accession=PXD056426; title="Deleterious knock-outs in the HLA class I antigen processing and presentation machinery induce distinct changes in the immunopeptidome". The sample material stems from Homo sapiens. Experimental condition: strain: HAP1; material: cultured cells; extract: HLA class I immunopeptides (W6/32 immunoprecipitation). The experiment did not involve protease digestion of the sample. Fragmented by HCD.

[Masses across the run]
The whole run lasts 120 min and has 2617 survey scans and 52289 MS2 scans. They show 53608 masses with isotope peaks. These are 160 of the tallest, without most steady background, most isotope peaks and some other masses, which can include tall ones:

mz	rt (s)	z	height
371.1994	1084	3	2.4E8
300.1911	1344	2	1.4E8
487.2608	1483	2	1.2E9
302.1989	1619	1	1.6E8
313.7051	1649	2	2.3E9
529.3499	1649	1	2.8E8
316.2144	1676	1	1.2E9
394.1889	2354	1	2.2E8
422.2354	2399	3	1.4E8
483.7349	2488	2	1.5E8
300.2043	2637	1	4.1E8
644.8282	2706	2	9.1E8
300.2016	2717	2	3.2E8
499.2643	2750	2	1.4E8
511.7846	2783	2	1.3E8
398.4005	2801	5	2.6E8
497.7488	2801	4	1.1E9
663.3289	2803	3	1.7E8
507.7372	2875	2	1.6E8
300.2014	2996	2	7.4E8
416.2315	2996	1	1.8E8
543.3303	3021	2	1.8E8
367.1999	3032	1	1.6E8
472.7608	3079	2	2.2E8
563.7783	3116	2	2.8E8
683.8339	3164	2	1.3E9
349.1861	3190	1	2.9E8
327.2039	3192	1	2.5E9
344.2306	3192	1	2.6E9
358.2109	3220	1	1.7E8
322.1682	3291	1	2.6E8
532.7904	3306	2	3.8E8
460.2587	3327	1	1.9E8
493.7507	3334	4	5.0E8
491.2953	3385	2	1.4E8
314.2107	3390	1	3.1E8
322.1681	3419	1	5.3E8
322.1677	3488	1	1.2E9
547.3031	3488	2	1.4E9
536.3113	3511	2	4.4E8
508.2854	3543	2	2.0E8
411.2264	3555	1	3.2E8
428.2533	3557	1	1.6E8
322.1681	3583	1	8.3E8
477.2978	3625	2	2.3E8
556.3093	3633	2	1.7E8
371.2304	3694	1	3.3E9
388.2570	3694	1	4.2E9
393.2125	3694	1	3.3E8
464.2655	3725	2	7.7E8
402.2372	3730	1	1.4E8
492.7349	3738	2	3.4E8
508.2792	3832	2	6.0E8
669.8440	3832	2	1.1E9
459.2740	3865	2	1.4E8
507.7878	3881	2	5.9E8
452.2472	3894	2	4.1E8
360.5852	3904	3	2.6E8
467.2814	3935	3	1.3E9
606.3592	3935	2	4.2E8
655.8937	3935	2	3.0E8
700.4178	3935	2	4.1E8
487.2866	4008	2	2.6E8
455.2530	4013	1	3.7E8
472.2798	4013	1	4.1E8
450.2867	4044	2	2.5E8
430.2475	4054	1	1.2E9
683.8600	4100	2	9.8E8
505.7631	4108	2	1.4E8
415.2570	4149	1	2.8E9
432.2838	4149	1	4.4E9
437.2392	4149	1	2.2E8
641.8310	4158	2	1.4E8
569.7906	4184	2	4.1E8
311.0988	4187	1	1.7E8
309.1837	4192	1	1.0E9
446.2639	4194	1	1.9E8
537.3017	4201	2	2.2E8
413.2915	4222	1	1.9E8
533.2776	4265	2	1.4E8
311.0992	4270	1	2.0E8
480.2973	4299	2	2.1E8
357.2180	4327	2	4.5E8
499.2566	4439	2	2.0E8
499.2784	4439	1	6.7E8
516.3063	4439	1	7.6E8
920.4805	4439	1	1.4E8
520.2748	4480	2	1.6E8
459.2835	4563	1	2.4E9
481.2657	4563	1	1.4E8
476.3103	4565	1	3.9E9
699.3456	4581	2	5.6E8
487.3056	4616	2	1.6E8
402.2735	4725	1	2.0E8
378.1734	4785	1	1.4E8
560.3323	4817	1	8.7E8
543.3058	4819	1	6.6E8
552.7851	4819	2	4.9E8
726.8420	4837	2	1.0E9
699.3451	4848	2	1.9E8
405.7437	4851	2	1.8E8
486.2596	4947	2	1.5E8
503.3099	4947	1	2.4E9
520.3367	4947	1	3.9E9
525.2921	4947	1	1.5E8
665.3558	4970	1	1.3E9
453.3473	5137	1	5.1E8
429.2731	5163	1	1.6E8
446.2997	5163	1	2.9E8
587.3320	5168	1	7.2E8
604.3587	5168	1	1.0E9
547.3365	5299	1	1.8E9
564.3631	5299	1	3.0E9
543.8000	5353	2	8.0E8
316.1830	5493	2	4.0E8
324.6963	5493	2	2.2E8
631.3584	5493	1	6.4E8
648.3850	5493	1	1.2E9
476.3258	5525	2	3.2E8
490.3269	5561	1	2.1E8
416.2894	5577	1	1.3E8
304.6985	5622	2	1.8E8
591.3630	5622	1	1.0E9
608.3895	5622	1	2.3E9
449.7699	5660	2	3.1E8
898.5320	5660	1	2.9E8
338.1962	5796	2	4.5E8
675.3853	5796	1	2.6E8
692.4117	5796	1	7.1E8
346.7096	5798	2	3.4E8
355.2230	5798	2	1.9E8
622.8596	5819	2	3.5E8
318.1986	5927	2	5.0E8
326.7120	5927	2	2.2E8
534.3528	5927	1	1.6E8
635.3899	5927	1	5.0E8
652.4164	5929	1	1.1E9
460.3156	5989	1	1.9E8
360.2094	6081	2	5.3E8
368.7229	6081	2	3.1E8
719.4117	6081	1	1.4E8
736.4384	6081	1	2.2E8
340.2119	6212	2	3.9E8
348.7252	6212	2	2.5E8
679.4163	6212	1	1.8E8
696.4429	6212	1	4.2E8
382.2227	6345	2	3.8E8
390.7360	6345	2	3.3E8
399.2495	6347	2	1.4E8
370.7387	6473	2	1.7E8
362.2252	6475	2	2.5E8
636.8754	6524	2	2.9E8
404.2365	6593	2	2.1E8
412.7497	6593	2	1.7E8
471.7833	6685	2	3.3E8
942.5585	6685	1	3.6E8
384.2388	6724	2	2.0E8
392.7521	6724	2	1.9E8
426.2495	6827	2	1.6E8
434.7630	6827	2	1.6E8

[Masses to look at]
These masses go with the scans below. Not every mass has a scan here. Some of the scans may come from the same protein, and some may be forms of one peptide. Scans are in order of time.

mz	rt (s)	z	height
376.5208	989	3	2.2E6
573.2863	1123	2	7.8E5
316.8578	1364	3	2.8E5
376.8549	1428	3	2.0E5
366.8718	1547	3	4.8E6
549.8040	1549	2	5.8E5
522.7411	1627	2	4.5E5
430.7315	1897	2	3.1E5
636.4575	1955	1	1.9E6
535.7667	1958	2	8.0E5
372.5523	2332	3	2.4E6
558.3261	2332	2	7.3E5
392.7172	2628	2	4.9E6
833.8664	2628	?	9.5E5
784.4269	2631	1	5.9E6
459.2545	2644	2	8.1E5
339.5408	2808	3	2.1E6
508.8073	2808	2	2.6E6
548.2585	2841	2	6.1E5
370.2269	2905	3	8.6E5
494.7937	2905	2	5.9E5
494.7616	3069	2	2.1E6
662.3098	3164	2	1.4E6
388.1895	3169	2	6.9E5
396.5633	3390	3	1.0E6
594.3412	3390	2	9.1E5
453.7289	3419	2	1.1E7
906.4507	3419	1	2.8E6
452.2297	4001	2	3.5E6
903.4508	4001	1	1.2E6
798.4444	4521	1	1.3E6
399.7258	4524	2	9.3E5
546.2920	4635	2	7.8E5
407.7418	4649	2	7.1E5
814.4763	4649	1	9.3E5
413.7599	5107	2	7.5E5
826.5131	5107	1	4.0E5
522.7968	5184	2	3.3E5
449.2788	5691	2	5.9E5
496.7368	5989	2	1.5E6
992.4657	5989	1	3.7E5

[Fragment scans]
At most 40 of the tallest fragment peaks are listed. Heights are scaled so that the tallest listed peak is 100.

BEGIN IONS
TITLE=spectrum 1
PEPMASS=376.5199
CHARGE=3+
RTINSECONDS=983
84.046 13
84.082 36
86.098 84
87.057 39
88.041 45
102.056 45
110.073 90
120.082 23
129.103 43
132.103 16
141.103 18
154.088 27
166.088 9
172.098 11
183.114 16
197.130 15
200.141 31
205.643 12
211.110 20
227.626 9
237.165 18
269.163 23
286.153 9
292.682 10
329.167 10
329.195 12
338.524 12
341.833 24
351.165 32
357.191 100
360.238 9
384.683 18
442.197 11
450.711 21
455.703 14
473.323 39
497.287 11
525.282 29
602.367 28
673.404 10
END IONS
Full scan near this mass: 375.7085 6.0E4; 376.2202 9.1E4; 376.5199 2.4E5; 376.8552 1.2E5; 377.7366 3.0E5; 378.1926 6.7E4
Marked peaks:
| m/z | ion |
|---|---|
| 84.046 | immonium E-H2O |
| 86.098 | immonium L/I |
| 87.057 | a1 |
| 102.056 | immonium E |
| 110.073 | immonium H |
| 132.103 | y1 |
| 200.141 | a2 |
| 211.110 | b2-NH3 |
| 269.163 | y2 |
| 329.167 | y5++ |
| 384.683 | y6-H2O++ |
| 442.197 | y7-NH3++ |
| 450.711 | y7++ |
Putative peptide: NLNEHNHHL [0.99]
Protein: C-terminal-binding protein 2 (CTBP2, P56545)
Probable co-eluting peptide: REAPAEGKRL, 3+, precursor 376.22. Ions: b2 286.153, b3 357.191, y4 473.323, b5 525.282, y5 602.367, y6 673.404

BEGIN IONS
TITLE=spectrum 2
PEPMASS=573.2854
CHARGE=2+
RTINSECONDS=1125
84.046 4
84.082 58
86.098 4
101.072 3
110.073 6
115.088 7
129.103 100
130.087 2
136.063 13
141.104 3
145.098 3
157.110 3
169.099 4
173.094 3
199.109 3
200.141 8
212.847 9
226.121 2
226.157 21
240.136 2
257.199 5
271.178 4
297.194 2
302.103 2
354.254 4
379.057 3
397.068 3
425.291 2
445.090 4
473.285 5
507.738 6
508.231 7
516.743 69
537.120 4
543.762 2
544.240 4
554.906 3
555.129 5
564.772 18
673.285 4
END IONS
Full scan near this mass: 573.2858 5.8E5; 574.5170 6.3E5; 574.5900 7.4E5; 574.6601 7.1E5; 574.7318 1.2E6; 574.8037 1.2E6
Marked peaks:
| m/z | ion |
|---|---|
| 84.046 | immonium E-H2O |
| 86.098 | immonium L/I |
| 101.072 | immonium Q |
| 271.178 | y2-NH3 |
| 473.285 | y4 |
| 507.738 | b8++ |
| 508.231 | b8++ 13C |
| 544.240 | b4 |
| 564.772 | precursor-NH3++ |
| 673.285 | b5 |
Putative peptide: REEEEGQRL [0.90]
Protein: TATA box-binding protein-associated factor RNA polymerase I subunit C (TAF1C, Q15572)

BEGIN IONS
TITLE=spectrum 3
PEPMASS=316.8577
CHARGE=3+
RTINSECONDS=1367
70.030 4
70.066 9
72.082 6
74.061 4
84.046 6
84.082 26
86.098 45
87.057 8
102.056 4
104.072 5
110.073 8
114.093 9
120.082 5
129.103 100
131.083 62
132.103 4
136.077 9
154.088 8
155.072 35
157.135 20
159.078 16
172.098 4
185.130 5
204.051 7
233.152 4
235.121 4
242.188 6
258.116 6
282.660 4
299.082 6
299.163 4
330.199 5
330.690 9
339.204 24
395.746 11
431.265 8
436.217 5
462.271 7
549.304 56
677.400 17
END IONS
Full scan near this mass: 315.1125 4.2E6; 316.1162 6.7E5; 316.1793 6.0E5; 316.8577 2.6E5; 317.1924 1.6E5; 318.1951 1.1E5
Marked peaks:
| m/z | ion |
|---|---|
| 84.082 | immonium K-NH3 |
| 86.098 | immonium L/I |
| 114.093 | y1-H2O |
| 131.083 | a2 |
| 132.103 | y1 |
| 157.135 | AL-CO internal |
| 159.078 | b2 |
| 185.130 | AL internal |
| 242.188 | LK internal |
| 330.199 | y6-H2O++ |
| 330.690 | y6-NH3++ |
| 339.204 | y6++ |
| 395.746 | y7++ |
| 431.265 | y8++ |
| 462.271 | y4 |
| 549.304 | y5 |
| 677.400 | y6 |
Putative peptide: SALKSSRSL [0.99]
Protein: Large ribosomal subunit protein uL29m (MRPL47, Q9HD33)

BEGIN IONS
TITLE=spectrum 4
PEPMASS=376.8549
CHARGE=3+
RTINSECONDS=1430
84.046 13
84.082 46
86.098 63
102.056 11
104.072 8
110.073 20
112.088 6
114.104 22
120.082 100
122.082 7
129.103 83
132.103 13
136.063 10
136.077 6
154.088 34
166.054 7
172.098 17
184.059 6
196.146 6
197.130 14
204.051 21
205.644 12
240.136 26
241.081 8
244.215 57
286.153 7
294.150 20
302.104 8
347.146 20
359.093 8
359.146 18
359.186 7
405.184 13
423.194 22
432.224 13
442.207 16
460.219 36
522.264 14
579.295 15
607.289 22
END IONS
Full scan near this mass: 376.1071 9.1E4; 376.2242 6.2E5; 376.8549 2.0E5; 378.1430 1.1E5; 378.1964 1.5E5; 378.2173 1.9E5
Marked peaks:
| m/z | ion |
|---|---|
| 84.046 | immonium E-H2O |
| 84.082 | immonium K-NH3 |
| 102.056 | immonium E |
| 112.088 | immonium R-NH3 |
| 120.082 | immonium F |
| 166.054 | y1 |
| 286.153 | b2 |
| 294.150 | y2 |
| 405.184 | y3-H2O |
| 423.194 | y3 |
| 432.224 | a4 |
| 442.207 | b4-H2O |
| 460.219 | b4 |
| 522.264 | y4 |
| 579.295 | a5 |
| 607.289 | b5 |
Putative peptide: RESSFVEKM[Oxidation] [0.99]
Protein: NADPH--cytochrome P450 reductase (POR, P16435)

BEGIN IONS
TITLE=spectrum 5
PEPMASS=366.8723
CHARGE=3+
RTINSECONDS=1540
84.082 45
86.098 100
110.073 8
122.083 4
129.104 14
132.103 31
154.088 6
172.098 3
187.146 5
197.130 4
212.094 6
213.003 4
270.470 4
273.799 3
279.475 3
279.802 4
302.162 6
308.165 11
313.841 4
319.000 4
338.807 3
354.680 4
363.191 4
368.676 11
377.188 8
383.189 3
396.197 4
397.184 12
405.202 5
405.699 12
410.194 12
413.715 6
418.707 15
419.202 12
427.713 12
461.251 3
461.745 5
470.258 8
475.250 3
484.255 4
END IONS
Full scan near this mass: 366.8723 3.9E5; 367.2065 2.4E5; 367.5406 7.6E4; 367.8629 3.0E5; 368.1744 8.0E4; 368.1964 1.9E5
Marked peaks:
| m/z | ion |
|---|---|
| 84.082 | immonium K-NH3 |
| 86.098 | immonium L/I |
| 110.073 | immonium H |
| 132.103 | y1 |
| 368.676 | b6-NH3++ |
| 377.188 | b6++ |
| 418.707 | b7-H2O++ |
| 419.202 | b7-NH3++ |
| 427.713 | b7++ |
| 475.250 | b8-H2O++ |
| 484.255 | b8++ |
Putative peptide: KESDRHTLL [0.90]
Protein: Translocation protein SEC63 homolog (SEC63, Q9UGP8)

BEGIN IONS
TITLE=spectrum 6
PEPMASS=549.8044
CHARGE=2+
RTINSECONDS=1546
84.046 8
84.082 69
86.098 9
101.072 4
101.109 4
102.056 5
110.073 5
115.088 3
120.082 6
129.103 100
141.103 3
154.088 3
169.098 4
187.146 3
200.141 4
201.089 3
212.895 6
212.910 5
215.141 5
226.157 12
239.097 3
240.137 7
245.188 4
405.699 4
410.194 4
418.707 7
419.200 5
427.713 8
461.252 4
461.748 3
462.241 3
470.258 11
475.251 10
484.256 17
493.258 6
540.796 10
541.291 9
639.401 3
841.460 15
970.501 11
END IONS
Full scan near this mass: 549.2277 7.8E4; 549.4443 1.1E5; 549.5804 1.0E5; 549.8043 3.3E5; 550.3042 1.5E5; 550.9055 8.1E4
Marked peaks:
| m/z | ion |
|---|---|
| 84.046 | immonium E-H2O |
| 84.082 | immonium K-NH3 |
| 86.098 | immonium L/I |
| 101.109 | a1 |
| 102.056 | immonium E |
| 110.073 | immonium H |
| 240.137 | b2-H2O |
| 245.188 | y2 |
| 418.707 | b7-H2O++ |
| 419.200 | b7-NH3++ |
| 427.713 | b7++ |
| 475.251 | b8-H2O++ |
| 484.256 | b8++ |
| 540.796 | precursor-H2O++ |
| 541.291 | precursor-NH3++ |
| 639.401 | y5 |
| 841.460 | y7 |
| 970.501 | y8 |
Putative peptide: KESDRHTLL [0.99]
Protein: Translocation protein SEC63 homolog (SEC63, Q9UGP8)

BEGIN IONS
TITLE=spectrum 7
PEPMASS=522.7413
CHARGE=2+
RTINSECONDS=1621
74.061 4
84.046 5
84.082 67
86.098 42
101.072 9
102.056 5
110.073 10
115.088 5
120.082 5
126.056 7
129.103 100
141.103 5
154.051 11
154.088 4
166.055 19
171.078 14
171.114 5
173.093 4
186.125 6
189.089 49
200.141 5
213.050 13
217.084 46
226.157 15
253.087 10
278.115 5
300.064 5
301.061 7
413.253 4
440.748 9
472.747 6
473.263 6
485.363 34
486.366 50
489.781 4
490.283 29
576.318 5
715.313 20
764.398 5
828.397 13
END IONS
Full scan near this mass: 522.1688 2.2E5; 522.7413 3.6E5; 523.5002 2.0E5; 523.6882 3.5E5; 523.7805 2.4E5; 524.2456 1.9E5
Marked peaks:
| m/z | ion |
|---|---|
| 84.046 | immonium E-H2O |
| 84.082 | immonium K-NH3 |
| 86.098 | immonium L/I |
| 102.056 | immonium E |
| 166.055 | y1 |
| 189.089 | a2 |
| 217.084 | b2 |
| 253.087 | y2 |
| 413.253 | IGKN internal |
| 715.313 | y6 |
| 764.398 | y7-CH4SO |
| 828.397 | y7 |
Putative peptide: SEIGKNYSM[Oxidation] [0.95] / SELGM[Oxidation]GKSGY [0.05]
Protein: E3 SUMO-protein ligase PIAS2 (PIAS2, O75928)

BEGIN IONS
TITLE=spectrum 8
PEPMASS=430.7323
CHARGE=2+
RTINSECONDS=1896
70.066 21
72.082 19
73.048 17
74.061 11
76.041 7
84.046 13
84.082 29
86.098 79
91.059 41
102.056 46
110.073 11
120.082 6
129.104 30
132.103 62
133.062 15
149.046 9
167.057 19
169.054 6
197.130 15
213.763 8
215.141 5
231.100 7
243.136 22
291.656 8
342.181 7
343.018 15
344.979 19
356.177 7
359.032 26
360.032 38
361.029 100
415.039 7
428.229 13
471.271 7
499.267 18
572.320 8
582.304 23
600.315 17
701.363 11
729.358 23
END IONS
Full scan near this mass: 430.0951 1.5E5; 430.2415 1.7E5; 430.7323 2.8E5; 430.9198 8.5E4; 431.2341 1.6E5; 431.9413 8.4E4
Marked peaks:
| m/z | ion |
|---|---|
| 74.061 | immonium T |
| 84.046 | immonium E-H2O |
| 86.098 | immonium L/I |
| 102.056 | immonium E |
| 132.103 | y1 |
| 243.136 | y2-H2O |
| 291.656 | b6-H2O++ |
| 356.177 | b7-H2O++ |
| 428.229 | b4 |
| 471.271 | a5 |
| 499.267 | b5 |
| 572.320 | a6 |
| 582.304 | b6-H2O |
| 600.315 | b6 |
| 701.363 | a7 |
| 729.358 | b7 |
Putative peptide: REAAATEI [0.90]
Protein: C-terminal-binding protein 2 (CTBP2, P56545)

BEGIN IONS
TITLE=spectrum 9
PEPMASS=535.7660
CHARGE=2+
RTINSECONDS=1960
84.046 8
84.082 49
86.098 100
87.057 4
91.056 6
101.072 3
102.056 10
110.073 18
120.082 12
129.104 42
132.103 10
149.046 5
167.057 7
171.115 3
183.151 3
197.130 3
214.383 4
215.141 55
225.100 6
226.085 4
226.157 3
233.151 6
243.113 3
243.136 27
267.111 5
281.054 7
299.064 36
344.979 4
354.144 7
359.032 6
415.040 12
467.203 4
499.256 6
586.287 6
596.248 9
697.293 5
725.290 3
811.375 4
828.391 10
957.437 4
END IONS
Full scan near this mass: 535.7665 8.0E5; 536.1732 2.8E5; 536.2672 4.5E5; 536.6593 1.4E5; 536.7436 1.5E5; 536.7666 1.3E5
Marked peaks:
| m/z | ion |
|---|---|
| 84.046 | immonium E-H2O |
| 86.098 | immonium L/I |
| 87.057 | immonium N |
| 101.072 | immonium Q |
| 102.056 | immonium E |
| 110.073 | immonium H |
| 132.103 | y1 |
| 215.141 | a2 |
| 225.100 | SH internal |
| 233.151 | y2 |
| 243.113 | NQ internal |
| 243.136 | b2 |
| 267.111 | HE internal |
| 354.144 | SHE internal |
| 467.203 | NQSH internal |
| 499.256 | y4 |
| 586.287 | y5 |
| 828.391 | y7 |
| 957.437 | y8 |
Putative peptide: LENQSHETL [0.99]
Protein: Nestin (NES, P48681)

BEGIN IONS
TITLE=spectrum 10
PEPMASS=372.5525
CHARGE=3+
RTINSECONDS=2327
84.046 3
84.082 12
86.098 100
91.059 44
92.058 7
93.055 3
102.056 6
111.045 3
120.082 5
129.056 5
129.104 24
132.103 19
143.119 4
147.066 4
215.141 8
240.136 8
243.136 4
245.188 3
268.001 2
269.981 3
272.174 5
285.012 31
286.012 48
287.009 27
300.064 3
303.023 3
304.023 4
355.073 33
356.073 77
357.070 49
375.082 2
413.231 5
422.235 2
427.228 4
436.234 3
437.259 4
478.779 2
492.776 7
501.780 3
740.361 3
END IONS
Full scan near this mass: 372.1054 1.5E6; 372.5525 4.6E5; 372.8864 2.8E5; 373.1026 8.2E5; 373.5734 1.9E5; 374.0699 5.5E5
Marked peaks:
| m/z | ion |
|---|---|
| 84.046 | immonium E-H2O |
| 84.082 | immonium K-NH3 |
| 86.098 | immonium L/I |
| 102.056 | immonium E |
| 132.103 | y1 |
| 215.141 | a2 |
| 243.136 | b2 |
| 245.188 | y2 |
| 427.228 | b7-H2O++ |
| 436.234 | b7++ |
| 437.259 | y7++ |
| 492.776 | b8++ |
| 501.780 | y8++ |
Putative peptide: LEKENKELL [0.99]
Protein: Nestin (NES, P48681)

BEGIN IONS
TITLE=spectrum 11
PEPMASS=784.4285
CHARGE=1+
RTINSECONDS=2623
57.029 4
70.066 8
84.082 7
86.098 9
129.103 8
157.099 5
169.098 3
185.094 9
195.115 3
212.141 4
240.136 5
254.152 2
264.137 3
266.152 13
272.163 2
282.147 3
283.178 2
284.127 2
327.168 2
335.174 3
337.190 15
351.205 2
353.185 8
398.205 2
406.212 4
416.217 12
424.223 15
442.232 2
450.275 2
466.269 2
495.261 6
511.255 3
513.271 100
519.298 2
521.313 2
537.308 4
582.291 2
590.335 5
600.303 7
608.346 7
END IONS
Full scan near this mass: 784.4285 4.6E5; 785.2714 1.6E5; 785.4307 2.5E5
Marked peaks:
| m/z | ion |
|---|---|
| 70.066 | immonium P |
| 86.098 | immonium L/I |
| 157.099 | SP-CO internal |
| 169.098 | PA internal |
| 185.094 | SP internal |
| 195.115 | PP internal |
| 240.136 | PAA internal |
| 264.137 | SPP-H2O internal |
| 266.152 | PPA internal |
| 272.163 | b3 |
| 282.147 | SPP internal |
| 327.168 | PAAS internal |
| 337.190 | PPAA internal |
| 351.205 | b4-H2O |
| 353.185 | ASPP internal |
| 398.205 | y5-H2O |
| 416.217 | y5 |
| 424.223 | PPAAS internal |
| 466.269 | b5 |
| 495.261 | y6-H2O |
| 513.271 | y6 |
| 519.298 | b6-H2O |
| 537.308 | b6 |
| 582.291 | y7-H2O |
| 590.335 | b7-H2O |
| 600.303 | y7 |
| 608.346 | b7 |
Putative peptide: LASPPAASA [0.99]
Protein: Transmembrane protein 59-like (TMEM59L, Q9UK28)

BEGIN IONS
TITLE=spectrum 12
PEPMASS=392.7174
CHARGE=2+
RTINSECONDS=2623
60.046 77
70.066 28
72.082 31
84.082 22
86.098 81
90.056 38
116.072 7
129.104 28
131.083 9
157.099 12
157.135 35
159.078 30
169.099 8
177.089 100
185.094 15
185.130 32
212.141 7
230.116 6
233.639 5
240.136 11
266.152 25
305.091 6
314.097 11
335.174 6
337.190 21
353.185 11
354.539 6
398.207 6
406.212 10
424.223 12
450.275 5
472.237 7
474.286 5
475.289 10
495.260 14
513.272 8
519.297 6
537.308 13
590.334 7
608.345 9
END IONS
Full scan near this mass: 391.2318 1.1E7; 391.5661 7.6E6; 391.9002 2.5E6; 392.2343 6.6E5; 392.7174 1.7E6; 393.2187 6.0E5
The same neutral mass as scan 11, at another charge and at about the same time. The peaks in common include scan 11's b6, b7 and y6.
Marked peaks:
| m/z | ion |
|---|---|
| 60.046 | immonium S |
| 70.066 | immonium P |
| 86.098 | immonium L/I |
| 90.056 | y1 |
| 157.099 | SP-CO internal |
| 157.135 | a2 |
| 159.078 | y2-H2O |
| 169.099 | PA internal |
| 177.089 | y2 |
| 185.094 | SP internal |
| 185.130 | b2 |
| 230.116 | y3-H2O |
| 240.136 | PAA internal |
| 266.152 | PPA internal |
| 337.190 | PPAA internal |
| 353.185 | ASPP internal |
| 398.207 | y5-H2O |
| 424.223 | PPAAS internal |
| 495.260 | y6-H2O |
| 513.272 | y6 |
| 519.297 | b6-H2O |
| 537.308 | b6 |
| 590.334 | b7-H2O |
| 608.345 | b7 |
Putative peptide: LASPPAASA [0.98]
Protein: Transmembrane protein 59-like (TMEM59L, Q9UK28)

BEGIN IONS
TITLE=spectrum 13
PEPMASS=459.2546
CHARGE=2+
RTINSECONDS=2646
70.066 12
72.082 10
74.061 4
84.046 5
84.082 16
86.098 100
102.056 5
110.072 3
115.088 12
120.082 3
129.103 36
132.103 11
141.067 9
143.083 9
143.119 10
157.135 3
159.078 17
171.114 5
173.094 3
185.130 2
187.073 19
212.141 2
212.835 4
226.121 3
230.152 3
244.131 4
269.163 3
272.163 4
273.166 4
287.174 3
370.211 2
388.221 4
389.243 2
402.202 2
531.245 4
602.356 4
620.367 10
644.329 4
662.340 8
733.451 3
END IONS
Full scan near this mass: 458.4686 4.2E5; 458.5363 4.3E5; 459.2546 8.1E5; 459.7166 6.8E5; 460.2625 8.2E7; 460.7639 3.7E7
Marked peaks:
| m/z | ion |
|---|---|
| 74.061 | immonium T |
| 84.046 | immonium E-H2O |
| 84.082 | immonium K-NH3 |
| 86.098 | immonium L/I |
| 102.056 | immonium E |
| 115.088 | a2 |
| 132.103 | y1 |
| 141.067 | GT-H2O internal |
| 143.083 | b2 |
| 143.119 | LG-CO internal |
| 157.135 | AL-CO internal |
| 159.078 | GT internal |
| 171.114 | LG internal |
| 185.130 | AL internal |
| 244.131 | DK internal |
| 272.163 | LGT internal |
| 388.221 | y7++ |
| 389.243 | y3 |
| 402.202 | GTDK internal |
| 644.329 | y6-H2O |
| 662.340 | y6 |
Putative peptide: AALGTDKEL [0.40] / AAIGTDKEL [0.40]
Protein: Transcription factor 12 (TCF12, Q99081) (or a close relative), if the peptide is right

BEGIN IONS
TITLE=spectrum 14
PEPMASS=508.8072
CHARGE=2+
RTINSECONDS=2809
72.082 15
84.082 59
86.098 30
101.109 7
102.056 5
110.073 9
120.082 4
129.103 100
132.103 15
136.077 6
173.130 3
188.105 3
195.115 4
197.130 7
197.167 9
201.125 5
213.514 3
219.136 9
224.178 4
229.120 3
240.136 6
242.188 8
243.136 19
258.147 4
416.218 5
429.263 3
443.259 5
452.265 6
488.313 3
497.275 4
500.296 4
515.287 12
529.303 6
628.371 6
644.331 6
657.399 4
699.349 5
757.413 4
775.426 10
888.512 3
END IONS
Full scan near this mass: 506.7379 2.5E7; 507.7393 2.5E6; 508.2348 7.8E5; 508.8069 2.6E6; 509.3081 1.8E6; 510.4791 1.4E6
Marked peaks:
| m/z | ion |
|---|---|
| 72.082 | immonium V |
| 84.082 | immonium K-NH3 |
| 86.098 | immonium L/I |
| 101.109 | a1 |
| 102.056 | immonium E |
| 132.103 | y1 |
| 224.178 | b2-H2O |
| 242.188 | b2 |
| 243.136 | y2-H2O |
| 416.218 | SAEK internal |
| 443.259 | b8++ |
| 488.313 | y4 |
| 500.296 | precursor-NH3++ |
| 529.303 | b5 |
| 657.399 | b6 |
| 757.413 | y7-H2O |
| 775.426 | y7 |
| 888.512 | y8 |
Putative peptide: KLSAEKVEI [0.99]
Protein: Proteasome subunit alpha type-4 (PSMA4, P25789)

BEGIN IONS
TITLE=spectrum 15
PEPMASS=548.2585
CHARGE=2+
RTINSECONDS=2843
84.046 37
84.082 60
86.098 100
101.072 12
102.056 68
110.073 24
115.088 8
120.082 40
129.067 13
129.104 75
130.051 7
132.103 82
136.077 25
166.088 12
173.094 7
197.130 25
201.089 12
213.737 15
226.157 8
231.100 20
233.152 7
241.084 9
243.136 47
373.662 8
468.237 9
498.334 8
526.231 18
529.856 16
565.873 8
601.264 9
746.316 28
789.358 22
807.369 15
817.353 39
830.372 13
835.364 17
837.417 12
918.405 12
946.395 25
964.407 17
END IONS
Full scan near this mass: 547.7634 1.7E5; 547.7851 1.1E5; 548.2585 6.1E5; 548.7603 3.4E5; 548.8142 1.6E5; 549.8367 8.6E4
Marked peaks:
| m/z | ion |
|---|---|
| 84.046 | immonium E-H2O |
| 86.098 | immonium L/I |
| 101.072 | GA-CO internal |
| 102.056 | a1 |
| 129.067 | GA internal |
| 132.103 | y1 |
| 136.077 | immonium Y |
| 173.094 | AE-CO internal |
| 201.089 | AE internal |
| 231.100 | a2 |
| 241.084 | b2-H2O |
| 243.136 | y2-H2O |
| 373.662 | b6-H2O++ |
| 526.231 | b4-H2O |
| 746.316 | b6-H2O |
| 807.369 | a7 |
| 817.353 | b7-H2O |
| 835.364 | b7 |
| 837.417 | y7 |
| 946.395 | b8-H2O |
| 964.407 | b8 |
Putative peptide: EEERYGAEL [0.90]
Protein: Mitochondrial potassium channel ATP-binding subunit (ABCB8, Q9NUT2)

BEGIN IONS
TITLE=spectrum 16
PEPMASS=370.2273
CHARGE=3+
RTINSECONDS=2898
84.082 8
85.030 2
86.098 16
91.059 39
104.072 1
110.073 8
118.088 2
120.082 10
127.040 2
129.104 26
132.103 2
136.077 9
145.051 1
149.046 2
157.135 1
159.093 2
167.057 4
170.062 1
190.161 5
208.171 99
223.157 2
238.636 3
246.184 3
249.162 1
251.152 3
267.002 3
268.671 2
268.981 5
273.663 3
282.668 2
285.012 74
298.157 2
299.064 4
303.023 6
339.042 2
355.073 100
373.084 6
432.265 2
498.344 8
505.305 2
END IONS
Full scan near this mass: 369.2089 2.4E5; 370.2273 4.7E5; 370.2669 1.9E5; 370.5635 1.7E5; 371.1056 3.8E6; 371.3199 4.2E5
Marked peaks:
| m/z | ion |
|---|---|
| 84.082 | immonium K-NH3 |
| 86.098 | immonium L/I |
| 110.073 | immonium H |
| 118.088 | y1 |
| 159.093 | immonium W |
| 223.157 | a2 |
| 238.636 | b4-NH3++ |
| 246.184 | y2 |
| 251.152 | b2 |
| 273.663 | b5-H2O++ |
| 282.668 | b5++ |
| 432.265 | y3 |
Putative peptide: HLNKALWKV [0.85]
Protein: Mitotic checkpoint serine/threonine-protein kinase BUB1 beta (BUB1B, O60566)

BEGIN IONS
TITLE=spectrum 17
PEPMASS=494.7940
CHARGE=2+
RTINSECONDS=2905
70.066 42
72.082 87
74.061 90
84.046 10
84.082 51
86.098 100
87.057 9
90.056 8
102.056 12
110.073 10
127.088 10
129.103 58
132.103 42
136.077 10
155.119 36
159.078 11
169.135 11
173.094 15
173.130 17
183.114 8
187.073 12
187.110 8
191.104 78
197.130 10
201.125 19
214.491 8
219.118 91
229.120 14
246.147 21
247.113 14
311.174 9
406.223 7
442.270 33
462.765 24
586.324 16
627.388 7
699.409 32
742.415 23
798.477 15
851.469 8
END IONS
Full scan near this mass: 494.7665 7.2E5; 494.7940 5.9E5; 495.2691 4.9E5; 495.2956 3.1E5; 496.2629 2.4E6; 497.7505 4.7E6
Marked peaks:
| m/z | ion |
|---|---|
| 72.082 | immonium V |
| 74.061 | immonium T |
| 84.046 | immonium E-H2O |
| 84.082 | immonium K-NH3 |
| 86.098 | immonium L/I |
| 90.056 | y1 |
| 102.056 | immonium E |
| 173.094 | y2-H2O |
| 191.104 | y2 |
| 586.324 | b5 |
| 699.409 | b6 |
| 798.477 | b7 |
Putative peptide: KQTEVLVTA [0.90]
Protein: Protein angel homolog 2 (ANGEL2, Q5VTE6)

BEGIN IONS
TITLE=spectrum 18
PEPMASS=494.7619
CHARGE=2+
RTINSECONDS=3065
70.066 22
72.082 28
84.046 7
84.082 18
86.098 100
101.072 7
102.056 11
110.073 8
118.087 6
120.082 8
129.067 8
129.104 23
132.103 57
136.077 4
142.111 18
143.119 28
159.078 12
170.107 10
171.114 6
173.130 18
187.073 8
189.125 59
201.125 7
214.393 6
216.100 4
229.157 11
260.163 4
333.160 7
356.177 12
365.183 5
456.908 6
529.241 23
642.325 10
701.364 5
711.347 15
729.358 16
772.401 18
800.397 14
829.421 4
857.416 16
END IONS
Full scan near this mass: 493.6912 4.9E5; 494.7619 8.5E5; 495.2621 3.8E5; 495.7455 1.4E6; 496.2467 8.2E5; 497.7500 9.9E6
Marked peaks:
| m/z | ion |
|---|---|
| 84.046 | immonium E-H2O |
| 86.098 | immonium L/I |
| 101.072 | AG-CO internal |
| 102.056 | immonium E |
| 129.067 | AG internal |
| 132.103 | y1 |
| 159.078 | SA internal |
| 171.114 | y2-H2O |
| 173.130 | LS-CO internal |
| 189.125 | y2 |
| 201.125 | LS internal |
| 216.100 | SAG internal |
| 260.163 | y3 |
| 356.177 | b6-H2O++ |
| 365.183 | b6++ |
| 529.241 | b4 |
| 642.325 | b5 |
| 701.364 | a6 |
| 711.347 | b6-H2O |
| 729.358 | b6 |
| 772.401 | a7 |
| 800.397 | b7 |
| 829.421 | a8 |
| 857.416 | b8 |
Putative peptide: RENELSAGL [0.99]
Protein: Geminin (GMNN, O75496)

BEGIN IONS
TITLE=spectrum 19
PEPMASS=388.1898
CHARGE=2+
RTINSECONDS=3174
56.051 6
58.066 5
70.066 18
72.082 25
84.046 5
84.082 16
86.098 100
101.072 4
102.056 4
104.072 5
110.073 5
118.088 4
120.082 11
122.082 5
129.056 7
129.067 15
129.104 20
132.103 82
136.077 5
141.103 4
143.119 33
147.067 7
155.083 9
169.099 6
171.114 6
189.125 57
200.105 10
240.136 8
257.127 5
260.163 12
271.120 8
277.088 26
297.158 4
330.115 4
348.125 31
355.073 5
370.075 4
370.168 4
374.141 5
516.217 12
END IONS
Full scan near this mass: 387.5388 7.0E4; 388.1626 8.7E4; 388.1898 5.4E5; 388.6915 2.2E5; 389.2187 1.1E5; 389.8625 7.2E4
Marked peaks:
| m/z | ion |
|---|---|
| 70.066 | immonium P |
| 84.046 | immonium E-H2O |
| 86.098 | immonium L/I |
| 101.072 | AG-CO internal |
| 102.056 | immonium E |
| 129.067 | AG internal |
| 132.103 | y1 |
| 141.103 | AP-CO internal |
| 169.099 | AP internal |
| 171.114 | y2-H2O |
| 189.125 | y2 |
| 200.105 | AAG internal |
| 240.136 | APA internal |
| 260.163 | y3 |
| 277.088 | b2 |
| 297.158 | PAAG internal |
| 330.115 | b3-H2O |
| 348.125 | b3 |
| 516.217 | b5 |
Putative peptide: M[Oxidation]EAPAAGL [0.99]
Protein: Dolichyl-diphosphooligosaccharide--protein glycosyltransferase subunit 1 (RPN1, P04843)

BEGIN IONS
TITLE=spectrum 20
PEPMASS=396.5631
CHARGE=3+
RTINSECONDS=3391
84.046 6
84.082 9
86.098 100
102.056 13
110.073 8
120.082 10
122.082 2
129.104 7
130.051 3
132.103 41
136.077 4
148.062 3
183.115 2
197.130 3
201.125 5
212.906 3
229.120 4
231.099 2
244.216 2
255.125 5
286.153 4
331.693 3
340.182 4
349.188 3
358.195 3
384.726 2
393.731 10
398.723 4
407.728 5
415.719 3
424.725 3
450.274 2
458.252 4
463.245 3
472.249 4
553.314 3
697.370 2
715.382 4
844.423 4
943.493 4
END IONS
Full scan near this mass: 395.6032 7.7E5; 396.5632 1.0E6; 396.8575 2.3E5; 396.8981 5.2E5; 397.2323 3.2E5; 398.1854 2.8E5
Marked peaks:
| m/z | ion |
|---|---|
| 84.046 | immonium E-H2O |
| 84.082 | immonium K-NH3 |
| 86.098 | immonium L/I |
| 102.056 | immonium E |
| 132.103 | y1 |
| 201.125 | EV-CO internal |
| 229.120 | EV internal |
| 231.099 | TE internal |
| 286.153 | b2 |
| 349.188 | b6-H2O++ |
| 358.195 | b6++ |
| 398.723 | b7-H2O++ |
| 407.728 | b7++ |
| 463.245 | b8-H2O++ |
| 472.249 | b8++ |
| 697.370 | b6-H2O |
| 715.382 | b6 |
| 943.493 | b8 |
Putative peptide: REKATEVELL [0.70] / TSVREAAVELL [0.25]
Protein: Rab11 family-interacting protein 4 (RAB11FIP4, Q86YS3), if the peptide is right

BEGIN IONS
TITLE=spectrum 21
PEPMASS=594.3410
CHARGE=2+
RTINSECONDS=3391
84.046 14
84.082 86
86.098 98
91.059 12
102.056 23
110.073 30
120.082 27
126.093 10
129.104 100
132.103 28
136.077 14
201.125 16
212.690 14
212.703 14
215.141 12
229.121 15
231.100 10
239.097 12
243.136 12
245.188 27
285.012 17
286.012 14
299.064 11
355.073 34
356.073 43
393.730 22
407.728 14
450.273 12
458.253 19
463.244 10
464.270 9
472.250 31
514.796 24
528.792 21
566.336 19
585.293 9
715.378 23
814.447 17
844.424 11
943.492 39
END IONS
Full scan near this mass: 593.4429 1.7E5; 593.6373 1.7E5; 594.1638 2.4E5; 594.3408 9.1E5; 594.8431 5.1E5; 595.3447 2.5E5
Marked peaks:
| m/z | ion |
|---|---|
| 84.046 | immonium E-H2O |
| 84.082 | immonium K-NH3 |
| 86.098 | immonium L/I |
| 102.056 | immonium E |
| 132.103 | y1 |
| 245.188 | y2 |
| 407.728 | b7++ |
| 463.244 | b8-H2O++ |
| 472.250 | b8++ |
| 528.792 | b9++ |
| 715.378 | b6 |
| 814.447 | b7 |
| 943.492 | b8 |
Putative peptide: REKATEVELL [0.70] / TSVREAAVELL [0.20]
Protein: Rab11 family-interacting protein 4 (RAB11FIP4, Q86YS3), if the peptide is right

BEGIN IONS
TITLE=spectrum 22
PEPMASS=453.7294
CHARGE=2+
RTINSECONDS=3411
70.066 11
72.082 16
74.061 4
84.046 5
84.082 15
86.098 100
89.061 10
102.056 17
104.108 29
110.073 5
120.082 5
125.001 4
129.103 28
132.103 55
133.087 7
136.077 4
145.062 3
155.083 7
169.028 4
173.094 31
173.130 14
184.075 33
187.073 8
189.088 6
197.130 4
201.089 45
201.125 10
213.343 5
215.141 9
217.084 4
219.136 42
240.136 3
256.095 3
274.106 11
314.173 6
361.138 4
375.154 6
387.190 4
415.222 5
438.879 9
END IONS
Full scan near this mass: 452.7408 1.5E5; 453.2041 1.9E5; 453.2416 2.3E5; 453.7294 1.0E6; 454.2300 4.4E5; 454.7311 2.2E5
Marked peaks:
| m/z | ion |
|---|---|
| 74.061 | immonium T |
| 84.046 | immonium E-H2O |
| 86.098 | immonium L/I |
| 102.056 | immonium E |
| 132.103 | y1 |
| 145.062 | SG internal |
| 173.094 | a2 |
| 187.073 | GE internal |
| 189.088 | TS internal |
| 197.130 | IT-H2O internal |
| 201.089 | b2 |
| 201.125 | y2-H2O |
| 215.141 | IT internal |
| 217.084 | ES internal |
| 219.136 | y2 |
| 256.095 | SGE-H2O internal |
| 274.106 | SGE internal |
| 314.173 | b3 |
| 361.138 | SGES internal |
| 375.154 | TSGE internal |
| 387.190 | y4-H2O |
| 415.222 | b4 |
Putative peptide: AEITSGESL [0.99]
Protein: RING finger protein 215 (RNF215, Q9Y6U7)

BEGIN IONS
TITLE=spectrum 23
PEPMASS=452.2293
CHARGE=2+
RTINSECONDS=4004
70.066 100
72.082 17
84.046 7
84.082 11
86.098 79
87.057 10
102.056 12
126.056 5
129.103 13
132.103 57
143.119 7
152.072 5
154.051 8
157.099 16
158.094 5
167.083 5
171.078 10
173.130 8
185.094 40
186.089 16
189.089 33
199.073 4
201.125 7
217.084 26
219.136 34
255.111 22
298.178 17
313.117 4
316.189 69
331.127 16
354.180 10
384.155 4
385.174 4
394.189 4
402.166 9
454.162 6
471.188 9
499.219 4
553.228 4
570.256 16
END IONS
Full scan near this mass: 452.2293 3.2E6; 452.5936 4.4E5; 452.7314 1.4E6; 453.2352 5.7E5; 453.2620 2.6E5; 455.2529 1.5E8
Marked peaks:
| m/z | ion |
|---|---|
| 70.066 | immonium P |
| 72.082 | immonium V |
| 84.046 | immonium E-H2O |
| 86.098 | immonium L/I |
| 87.057 | immonium N |
| 102.056 | immonium E |
| 132.103 | y1 |
| 157.099 | PS-CO internal |
| 158.094 | NA-CO internal |
| 167.083 | PS-H2O internal |
| 185.094 | PS internal |
| 186.089 | NA internal |
| 189.089 | a2 |
| 199.073 | b2-H2O |
| 201.125 | y2-H2O |
| 217.084 | b2 |
| 219.136 | y2 |
| 298.178 | y3-H2O |
| 313.117 | b3-H2O |
| 316.189 | y3 |
| 331.127 | b3 |
| 384.155 | b4-H2O |
| 402.166 | b4 |
| 471.188 | b5-H2O |
| 570.256 | b6-H2O |
Putative peptide: SENASVPSL [0.99]
Protein: Histone acetyltransferase p300 (EP300, Q09472)

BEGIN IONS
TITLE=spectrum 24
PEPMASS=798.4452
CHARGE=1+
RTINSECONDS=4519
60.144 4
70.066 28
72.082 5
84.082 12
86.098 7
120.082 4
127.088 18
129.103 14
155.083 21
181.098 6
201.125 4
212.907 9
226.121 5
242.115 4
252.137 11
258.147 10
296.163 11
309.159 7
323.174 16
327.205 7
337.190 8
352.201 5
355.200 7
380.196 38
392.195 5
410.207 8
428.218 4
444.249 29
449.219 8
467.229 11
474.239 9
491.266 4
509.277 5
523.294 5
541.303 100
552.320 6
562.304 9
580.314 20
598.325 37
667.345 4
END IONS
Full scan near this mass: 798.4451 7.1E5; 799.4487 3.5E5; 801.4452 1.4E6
Marked peaks:
| m/z | ion |
|---|---|
| 70.066 | immonium P |
| 86.098 | immonium L/I |
| 127.088 | GP-CO internal |
| 155.083 | GP internal |
| 201.125 | b2 |
| 226.121 | PGA internal |
| 252.137 | GPP internal |
| 258.147 | b3 |
| 309.159 | GPPG internal |
| 323.174 | PPGA internal |
| 327.205 | a4 |
| 337.190 | b4-H2O |
| 355.200 | b4 |
| 410.207 | PPGAS internal |
| 444.249 | y5 |
| 491.266 | b6-H2O |
| 509.277 | b6 |
| 523.294 | y6-H2O |
| 541.303 | y6 |
| 552.320 | a7 |
| 562.304 | b7-H2O |
| 580.314 | b7 |
| 598.325 | y7 |
| 667.345 | b8 |
Putative peptide: SLGPPGASL [0.98]
Protein: Semaphorin-6A (SEMA6A, Q9H2E6)

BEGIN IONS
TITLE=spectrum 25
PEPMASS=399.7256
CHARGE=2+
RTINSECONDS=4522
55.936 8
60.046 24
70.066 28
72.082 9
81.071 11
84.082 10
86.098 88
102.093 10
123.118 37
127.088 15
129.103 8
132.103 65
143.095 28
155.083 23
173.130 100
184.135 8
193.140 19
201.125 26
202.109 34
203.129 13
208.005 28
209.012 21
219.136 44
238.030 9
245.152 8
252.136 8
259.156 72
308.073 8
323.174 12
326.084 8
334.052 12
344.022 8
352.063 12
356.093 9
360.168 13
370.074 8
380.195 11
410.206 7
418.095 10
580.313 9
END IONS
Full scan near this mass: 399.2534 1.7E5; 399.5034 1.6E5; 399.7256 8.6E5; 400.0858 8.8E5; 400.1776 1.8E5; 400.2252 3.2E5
Marked peaks:
| m/z | ion |
|---|---|
| 70.066 | immonium P |
| 72.082 | immonium V |
| 86.098 | immonium L/I |
| 127.088 | a2 |
| 155.083 | b2 |
| 201.125 | y2-H2O |
| 219.136 | y2 |
| 252.136 | b3 |
| 410.206 | b5 |
| 580.313 | b7 |
Putative peptide: GPPGTGLTV [0.65] / SLGPPGASL [0.20] / PGPQSISI [0.05]

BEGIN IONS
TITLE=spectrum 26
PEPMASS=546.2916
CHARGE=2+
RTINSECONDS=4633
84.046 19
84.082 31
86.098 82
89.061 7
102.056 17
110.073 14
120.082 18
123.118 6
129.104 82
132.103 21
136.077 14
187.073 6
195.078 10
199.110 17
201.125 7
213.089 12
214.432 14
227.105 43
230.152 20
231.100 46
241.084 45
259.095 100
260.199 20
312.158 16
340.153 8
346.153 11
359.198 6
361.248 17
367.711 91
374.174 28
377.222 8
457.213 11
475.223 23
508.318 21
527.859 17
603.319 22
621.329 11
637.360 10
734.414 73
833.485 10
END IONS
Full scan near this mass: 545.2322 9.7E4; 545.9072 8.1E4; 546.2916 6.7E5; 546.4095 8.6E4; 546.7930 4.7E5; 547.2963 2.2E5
Marked peaks:
| m/z | ion |
|---|---|
| 84.046 | immonium E-H2O |
| 84.082 | immonium K-NH3 |
| 86.098 | immonium L/I |
| 102.056 | a1 |
| 120.082 | immonium F |
| 132.103 | y1 |
| 199.110 | PE-CO internal |
| 227.105 | PE internal |
| 230.152 | TK internal |
| 231.100 | a2 |
| 241.084 | b2-H2O |
| 259.095 | b2 |
| 260.199 | y2 |
| 340.153 | b3-H2O |
| 359.198 | y6-NH3++ |
| 361.248 | y3 |
| 367.711 | y6++ |
| 374.174 | PEF internal |
| 377.222 | FTK internal |
| 475.223 | PEFT internal |
| 508.318 | y4 |
| 603.319 | PEFTK internal |
| 637.360 | y5 |
| 734.414 | y6 |
| 833.485 | y7 |
Putative peptide: EEVPEFTKI [0.99]
Protein: NADPH--cytochrome P450 reductase (POR, P16435)

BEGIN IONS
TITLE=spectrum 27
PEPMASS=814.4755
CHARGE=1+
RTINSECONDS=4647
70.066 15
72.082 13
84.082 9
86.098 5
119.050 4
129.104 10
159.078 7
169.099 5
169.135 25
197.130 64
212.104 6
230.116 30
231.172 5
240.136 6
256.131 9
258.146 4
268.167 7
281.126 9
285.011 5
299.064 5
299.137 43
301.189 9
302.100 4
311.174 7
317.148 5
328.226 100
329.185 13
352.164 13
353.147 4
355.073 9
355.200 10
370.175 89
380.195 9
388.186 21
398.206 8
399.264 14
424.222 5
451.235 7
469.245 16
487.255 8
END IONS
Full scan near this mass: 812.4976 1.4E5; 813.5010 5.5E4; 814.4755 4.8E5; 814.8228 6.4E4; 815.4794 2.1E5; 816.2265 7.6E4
Marked peaks:
| m/z | ion |
|---|---|
| 70.066 | immonium P |
| 72.082 | immonium V |
| 86.098 | immonium L/I |
| 159.078 | b2 |
| 230.116 | b3 |
| 231.172 | y2 |
| 240.136 | AVS-H2O internal |
| 256.131 | SAP internal |
| 258.146 | AVS internal |
| 268.167 | APV internal |
| 301.189 | a4 |
| 311.174 | b4-H2O |
| 328.226 | y3 |
| 329.185 | b4 |
| 355.200 | VSAP internal |
| 398.206 | b5-H2O |
| 399.264 | y4 |
| 469.245 | b6-H2O |
| 487.255 | b6 |
Putative peptide: SAAVSAPVL [0.99]
Protein: KiSS-1 receptor (KISS1R, Q969F8)

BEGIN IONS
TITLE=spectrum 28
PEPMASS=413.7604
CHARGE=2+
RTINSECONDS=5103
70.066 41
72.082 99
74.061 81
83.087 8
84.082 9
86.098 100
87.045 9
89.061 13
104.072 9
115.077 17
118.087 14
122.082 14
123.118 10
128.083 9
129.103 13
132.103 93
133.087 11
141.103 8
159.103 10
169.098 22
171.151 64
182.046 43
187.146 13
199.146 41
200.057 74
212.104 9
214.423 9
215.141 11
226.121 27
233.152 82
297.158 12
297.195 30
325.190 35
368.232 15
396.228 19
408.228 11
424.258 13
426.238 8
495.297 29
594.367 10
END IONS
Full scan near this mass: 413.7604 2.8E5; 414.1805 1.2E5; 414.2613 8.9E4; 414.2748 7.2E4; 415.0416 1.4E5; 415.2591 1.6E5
Marked peaks:
| m/z | ion |
|---|---|
| 70.066 | immonium P |
| 72.082 | immonium V |
| 74.061 | immonium T |
| 86.098 | immonium L/I |
| 132.103 | y1 |
| 141.103 | AP-CO internal |
| 169.098 | AP internal |
| 171.151 | a2 |
| 199.146 | b2 |
| 215.141 | y2-H2O |
| 226.121 | PAG internal |
| 233.152 | y2 |
| 297.158 | APAG internal |
| 325.190 | PAGV internal |
| 426.238 | PAGVT internal |
| 495.297 | b6 |
| 594.367 | b7 |
Putative peptide: VVAPAGVTL [0.99]
Protein: Inosine-5'-monophosphate dehydrogenase 1 (IMPDH1, P20839)

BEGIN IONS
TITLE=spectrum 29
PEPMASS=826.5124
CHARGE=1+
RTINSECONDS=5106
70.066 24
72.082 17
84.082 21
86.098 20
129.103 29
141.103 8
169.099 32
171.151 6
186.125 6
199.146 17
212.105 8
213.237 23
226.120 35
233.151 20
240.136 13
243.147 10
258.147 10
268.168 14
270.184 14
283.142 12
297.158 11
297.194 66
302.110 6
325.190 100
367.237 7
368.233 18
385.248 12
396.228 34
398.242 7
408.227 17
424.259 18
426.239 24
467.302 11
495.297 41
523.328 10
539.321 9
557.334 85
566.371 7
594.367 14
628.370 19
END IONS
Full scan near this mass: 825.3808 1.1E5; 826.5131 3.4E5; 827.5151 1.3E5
Marked peaks:
| m/z | ion |
|---|---|
| 70.066 | immonium P |
| 72.082 | immonium V |
| 86.098 | immonium L/I |
| 233.151 | y2 |
| 270.184 | b3 |
| 325.190 | VPQ internal |
| 367.237 | b4 |
| 424.259 | VPQV internal |
| 467.302 | a5 |
| 495.297 | b5 |
| 539.321 | y5-H2O |
| 557.334 | y5 |
| 566.371 | a6 |
| 594.367 | b6 |
Putative peptide: LGVPQVIT [0.45] / VVAPAGVTL [0.40]

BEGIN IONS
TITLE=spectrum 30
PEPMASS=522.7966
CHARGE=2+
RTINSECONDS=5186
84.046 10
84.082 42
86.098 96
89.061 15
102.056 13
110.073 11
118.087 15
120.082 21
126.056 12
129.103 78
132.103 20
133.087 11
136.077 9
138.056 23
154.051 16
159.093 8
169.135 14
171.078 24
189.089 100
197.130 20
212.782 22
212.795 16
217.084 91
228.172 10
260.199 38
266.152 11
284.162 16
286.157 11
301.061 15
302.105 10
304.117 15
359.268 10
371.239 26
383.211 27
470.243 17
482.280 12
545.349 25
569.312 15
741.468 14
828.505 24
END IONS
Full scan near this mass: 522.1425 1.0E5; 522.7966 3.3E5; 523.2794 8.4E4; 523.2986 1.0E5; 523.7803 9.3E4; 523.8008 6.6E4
Marked peaks:
| m/z | ion |
|---|---|
| 84.046 | immonium E-H2O |
| 84.082 | immonium K-NH3 |
| 86.098 | immonium L/I |
| 102.056 | immonium E |
| 132.103 | y1 |
| 159.093 | immonium W |
| 169.135 | PV-CO internal |
| 189.089 | a2 |
| 197.130 | PV internal |
| 217.084 | b2 |
| 228.172 | VK internal |
| 260.199 | y2 |
| 266.152 | SPV-H2O internal |
| 284.162 | SPV internal |
| 286.157 | VW internal |
| 304.117 | b3 |
| 359.268 | y3 |
| 371.239 | y6++ |
| 383.211 | PVW internal |
| 470.243 | SPVW internal |
| 482.280 | PVWV internal |
| 545.349 | y4 |
| 741.468 | y6 |
| 828.505 | y7 |
Putative peptide: SESPVWVKL [0.99]
Protein: Neurobeachin-like protein 1 (NBEAL1, Q6ZS30)

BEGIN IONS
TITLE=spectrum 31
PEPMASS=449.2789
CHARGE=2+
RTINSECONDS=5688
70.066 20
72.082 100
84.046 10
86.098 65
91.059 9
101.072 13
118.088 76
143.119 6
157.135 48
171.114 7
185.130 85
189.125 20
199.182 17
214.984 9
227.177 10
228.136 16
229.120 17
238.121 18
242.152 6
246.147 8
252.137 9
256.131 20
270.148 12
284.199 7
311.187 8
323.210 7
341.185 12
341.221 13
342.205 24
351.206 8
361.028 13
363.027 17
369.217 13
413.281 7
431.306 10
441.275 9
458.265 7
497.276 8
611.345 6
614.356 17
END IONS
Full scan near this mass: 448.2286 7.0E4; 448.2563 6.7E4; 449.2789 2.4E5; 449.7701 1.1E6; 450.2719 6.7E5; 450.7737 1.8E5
Marked peaks:
| m/z | ion |
|---|---|
| 70.066 | immonium P |
| 72.082 | immonium V |
| 84.046 | immonium Q-NH3 |
| 86.098 | immonium L/I |
| 101.072 | immonium Q |
| 118.088 | y1 |
| 157.135 | a2 |
| 185.130 | b2 |
| 228.136 | y2-H2O |
| 229.120 | y2-NH3 |
| 238.121 | PGT-H2O internal |
| 242.152 | IQ internal |
| 246.147 | y2 |
| 256.131 | PGT internal |
| 284.199 | b3 |
| 341.221 | y3-H2O |
| 342.205 | y3-NH3 |
| 369.217 | PGTI internal |
| 497.276 | PGTIQ internal |
| 614.356 | y6 |
Putative peptide: ALVPGTIQV [0.60] / LGIGPTLNI [0.35]
Protein: PH-interacting protein (PHIP, Q8WWQ0), if the peptide is right

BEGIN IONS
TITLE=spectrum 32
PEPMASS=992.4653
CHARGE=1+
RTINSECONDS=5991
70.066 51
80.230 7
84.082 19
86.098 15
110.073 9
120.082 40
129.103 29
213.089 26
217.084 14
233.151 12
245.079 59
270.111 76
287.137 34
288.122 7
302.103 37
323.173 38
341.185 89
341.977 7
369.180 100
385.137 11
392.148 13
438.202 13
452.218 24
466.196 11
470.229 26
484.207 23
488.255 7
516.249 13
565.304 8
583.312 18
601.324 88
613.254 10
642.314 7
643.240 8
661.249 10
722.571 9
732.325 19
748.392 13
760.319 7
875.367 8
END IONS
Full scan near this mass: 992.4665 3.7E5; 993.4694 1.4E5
Marked peaks:
| m/z | ion |
|---|---|
| 70.066 | immonium P |
| 86.098 | immonium L/I |
| 120.082 | immonium F |
| 217.084 | a2 |
| 233.151 | y2 |
| 245.079 | b2 |
| 270.111 | PDG internal |
| 369.180 | PDGV internal |
| 392.148 | b3 |
| 470.229 | PDGVT internal |
| 583.312 | y6-H2O |
| 601.324 | y6 |
| 643.240 | b6-H2O |
| 661.249 | b6 |
| 732.325 | a7 |
| 748.392 | y7 |
| 760.319 | b7 |
Putative peptide: DEFPDGVTL [0.99]
Protein: Bromodomain adjacent to zinc finger domain protein 1A (BAZ1A, Q9NRL2)

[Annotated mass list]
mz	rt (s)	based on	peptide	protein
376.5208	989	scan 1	NLNEHNHHL	CTBP2
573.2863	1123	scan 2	REEEEGQRL	TAF1C
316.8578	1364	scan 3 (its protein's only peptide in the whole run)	SALKSSRSL	MRPL47 (rests on one peptide)
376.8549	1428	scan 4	RESSFVEKM[Oxidation]	POR
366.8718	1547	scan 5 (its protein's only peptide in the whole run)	KESDRHTLL	SEC63 (rests on one peptide)
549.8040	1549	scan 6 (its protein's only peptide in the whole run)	KESDRHTLL	SEC63 (rests on one peptide)
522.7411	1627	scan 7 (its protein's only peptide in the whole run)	SEIGKNYSM[Oxidation]	PIAS2 (rests on one peptide)
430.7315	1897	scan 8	REAAATEI	CTBP2
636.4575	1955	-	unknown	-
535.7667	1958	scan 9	LENQSHETL	NES
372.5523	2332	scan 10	LEKENKELL	NES
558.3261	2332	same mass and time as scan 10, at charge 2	LEKENKELL	NES
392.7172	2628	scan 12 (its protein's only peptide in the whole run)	LASPPAASA	TMEM59L (rests on one peptide)
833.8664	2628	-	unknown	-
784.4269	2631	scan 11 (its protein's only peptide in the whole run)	LASPPAASA	TMEM59L (rests on one peptide)
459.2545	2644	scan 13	AALGTDKEL (only a guess)	TCF12 (or a close relative), if the peptide is right
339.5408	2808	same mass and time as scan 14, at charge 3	KLSAEKVEI	PSMA4
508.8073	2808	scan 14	KLSAEKVEI	PSMA4
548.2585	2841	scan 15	EEERYGAEL	ABCB8
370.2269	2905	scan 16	HLNKALWKV	BUB1B
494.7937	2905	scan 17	KQTEVLVTA	ANGEL2
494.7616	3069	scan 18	RENELSAGL	GMNN
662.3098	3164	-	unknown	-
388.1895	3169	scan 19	M[Oxidation]EAPAAGL	RPN1
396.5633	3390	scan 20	REKATEVELL (uncertain)	RAB11FIP4, if the peptide is right
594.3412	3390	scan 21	REKATEVELL (uncertain)	RAB11FIP4, if the peptide is right
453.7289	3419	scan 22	AEITSGESL	RNF215
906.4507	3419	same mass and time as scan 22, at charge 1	AEITSGESL	RNF215
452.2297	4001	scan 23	SENASVPSL	EP300
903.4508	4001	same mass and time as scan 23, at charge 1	SENASVPSL	EP300
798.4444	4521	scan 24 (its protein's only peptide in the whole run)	SLGPPGASL	SEMA6A (rests on one peptide)
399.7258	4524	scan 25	GPPGTGLTV (uncertain)	-
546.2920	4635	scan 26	EEVPEFTKI	POR
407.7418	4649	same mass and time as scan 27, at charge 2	SAAVSAPVL	KISS1R
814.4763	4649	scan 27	SAAVSAPVL	KISS1R
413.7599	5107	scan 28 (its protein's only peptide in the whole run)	VVAPAGVTL	IMPDH1 (rests on one peptide)
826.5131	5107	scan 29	LGVPQVIT (only a guess)	-
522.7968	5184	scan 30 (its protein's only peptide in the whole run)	SESPVWVKL	NBEAL1 (rests on one peptide)
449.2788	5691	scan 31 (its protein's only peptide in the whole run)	ALVPGTIQV (uncertain)	PHIP, if the peptide is right (rests on one peptide)
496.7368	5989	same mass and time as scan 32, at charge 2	DEFPDGVTL	BAZ1A
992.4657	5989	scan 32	DEFPDGVTL	BAZ1A

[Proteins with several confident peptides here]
- Scans 1 and 8: 2 peptides of C-terminal-binding protein 2 (CTBP2, P56545). These scans cover residues 244-252 and 334-341 of its 445 residues.
- Scans 4 and 26: 2 peptides of NADPH--cytochrome P450 reductase (POR, P16435). These scans cover residues 49-57 and 65-73 of its 677 residues.
- Scans 9 and 10: 2 peptides of Nestin (NES, P48681). These scans cover residues 560-568 and 589-597 of its 1621 residues.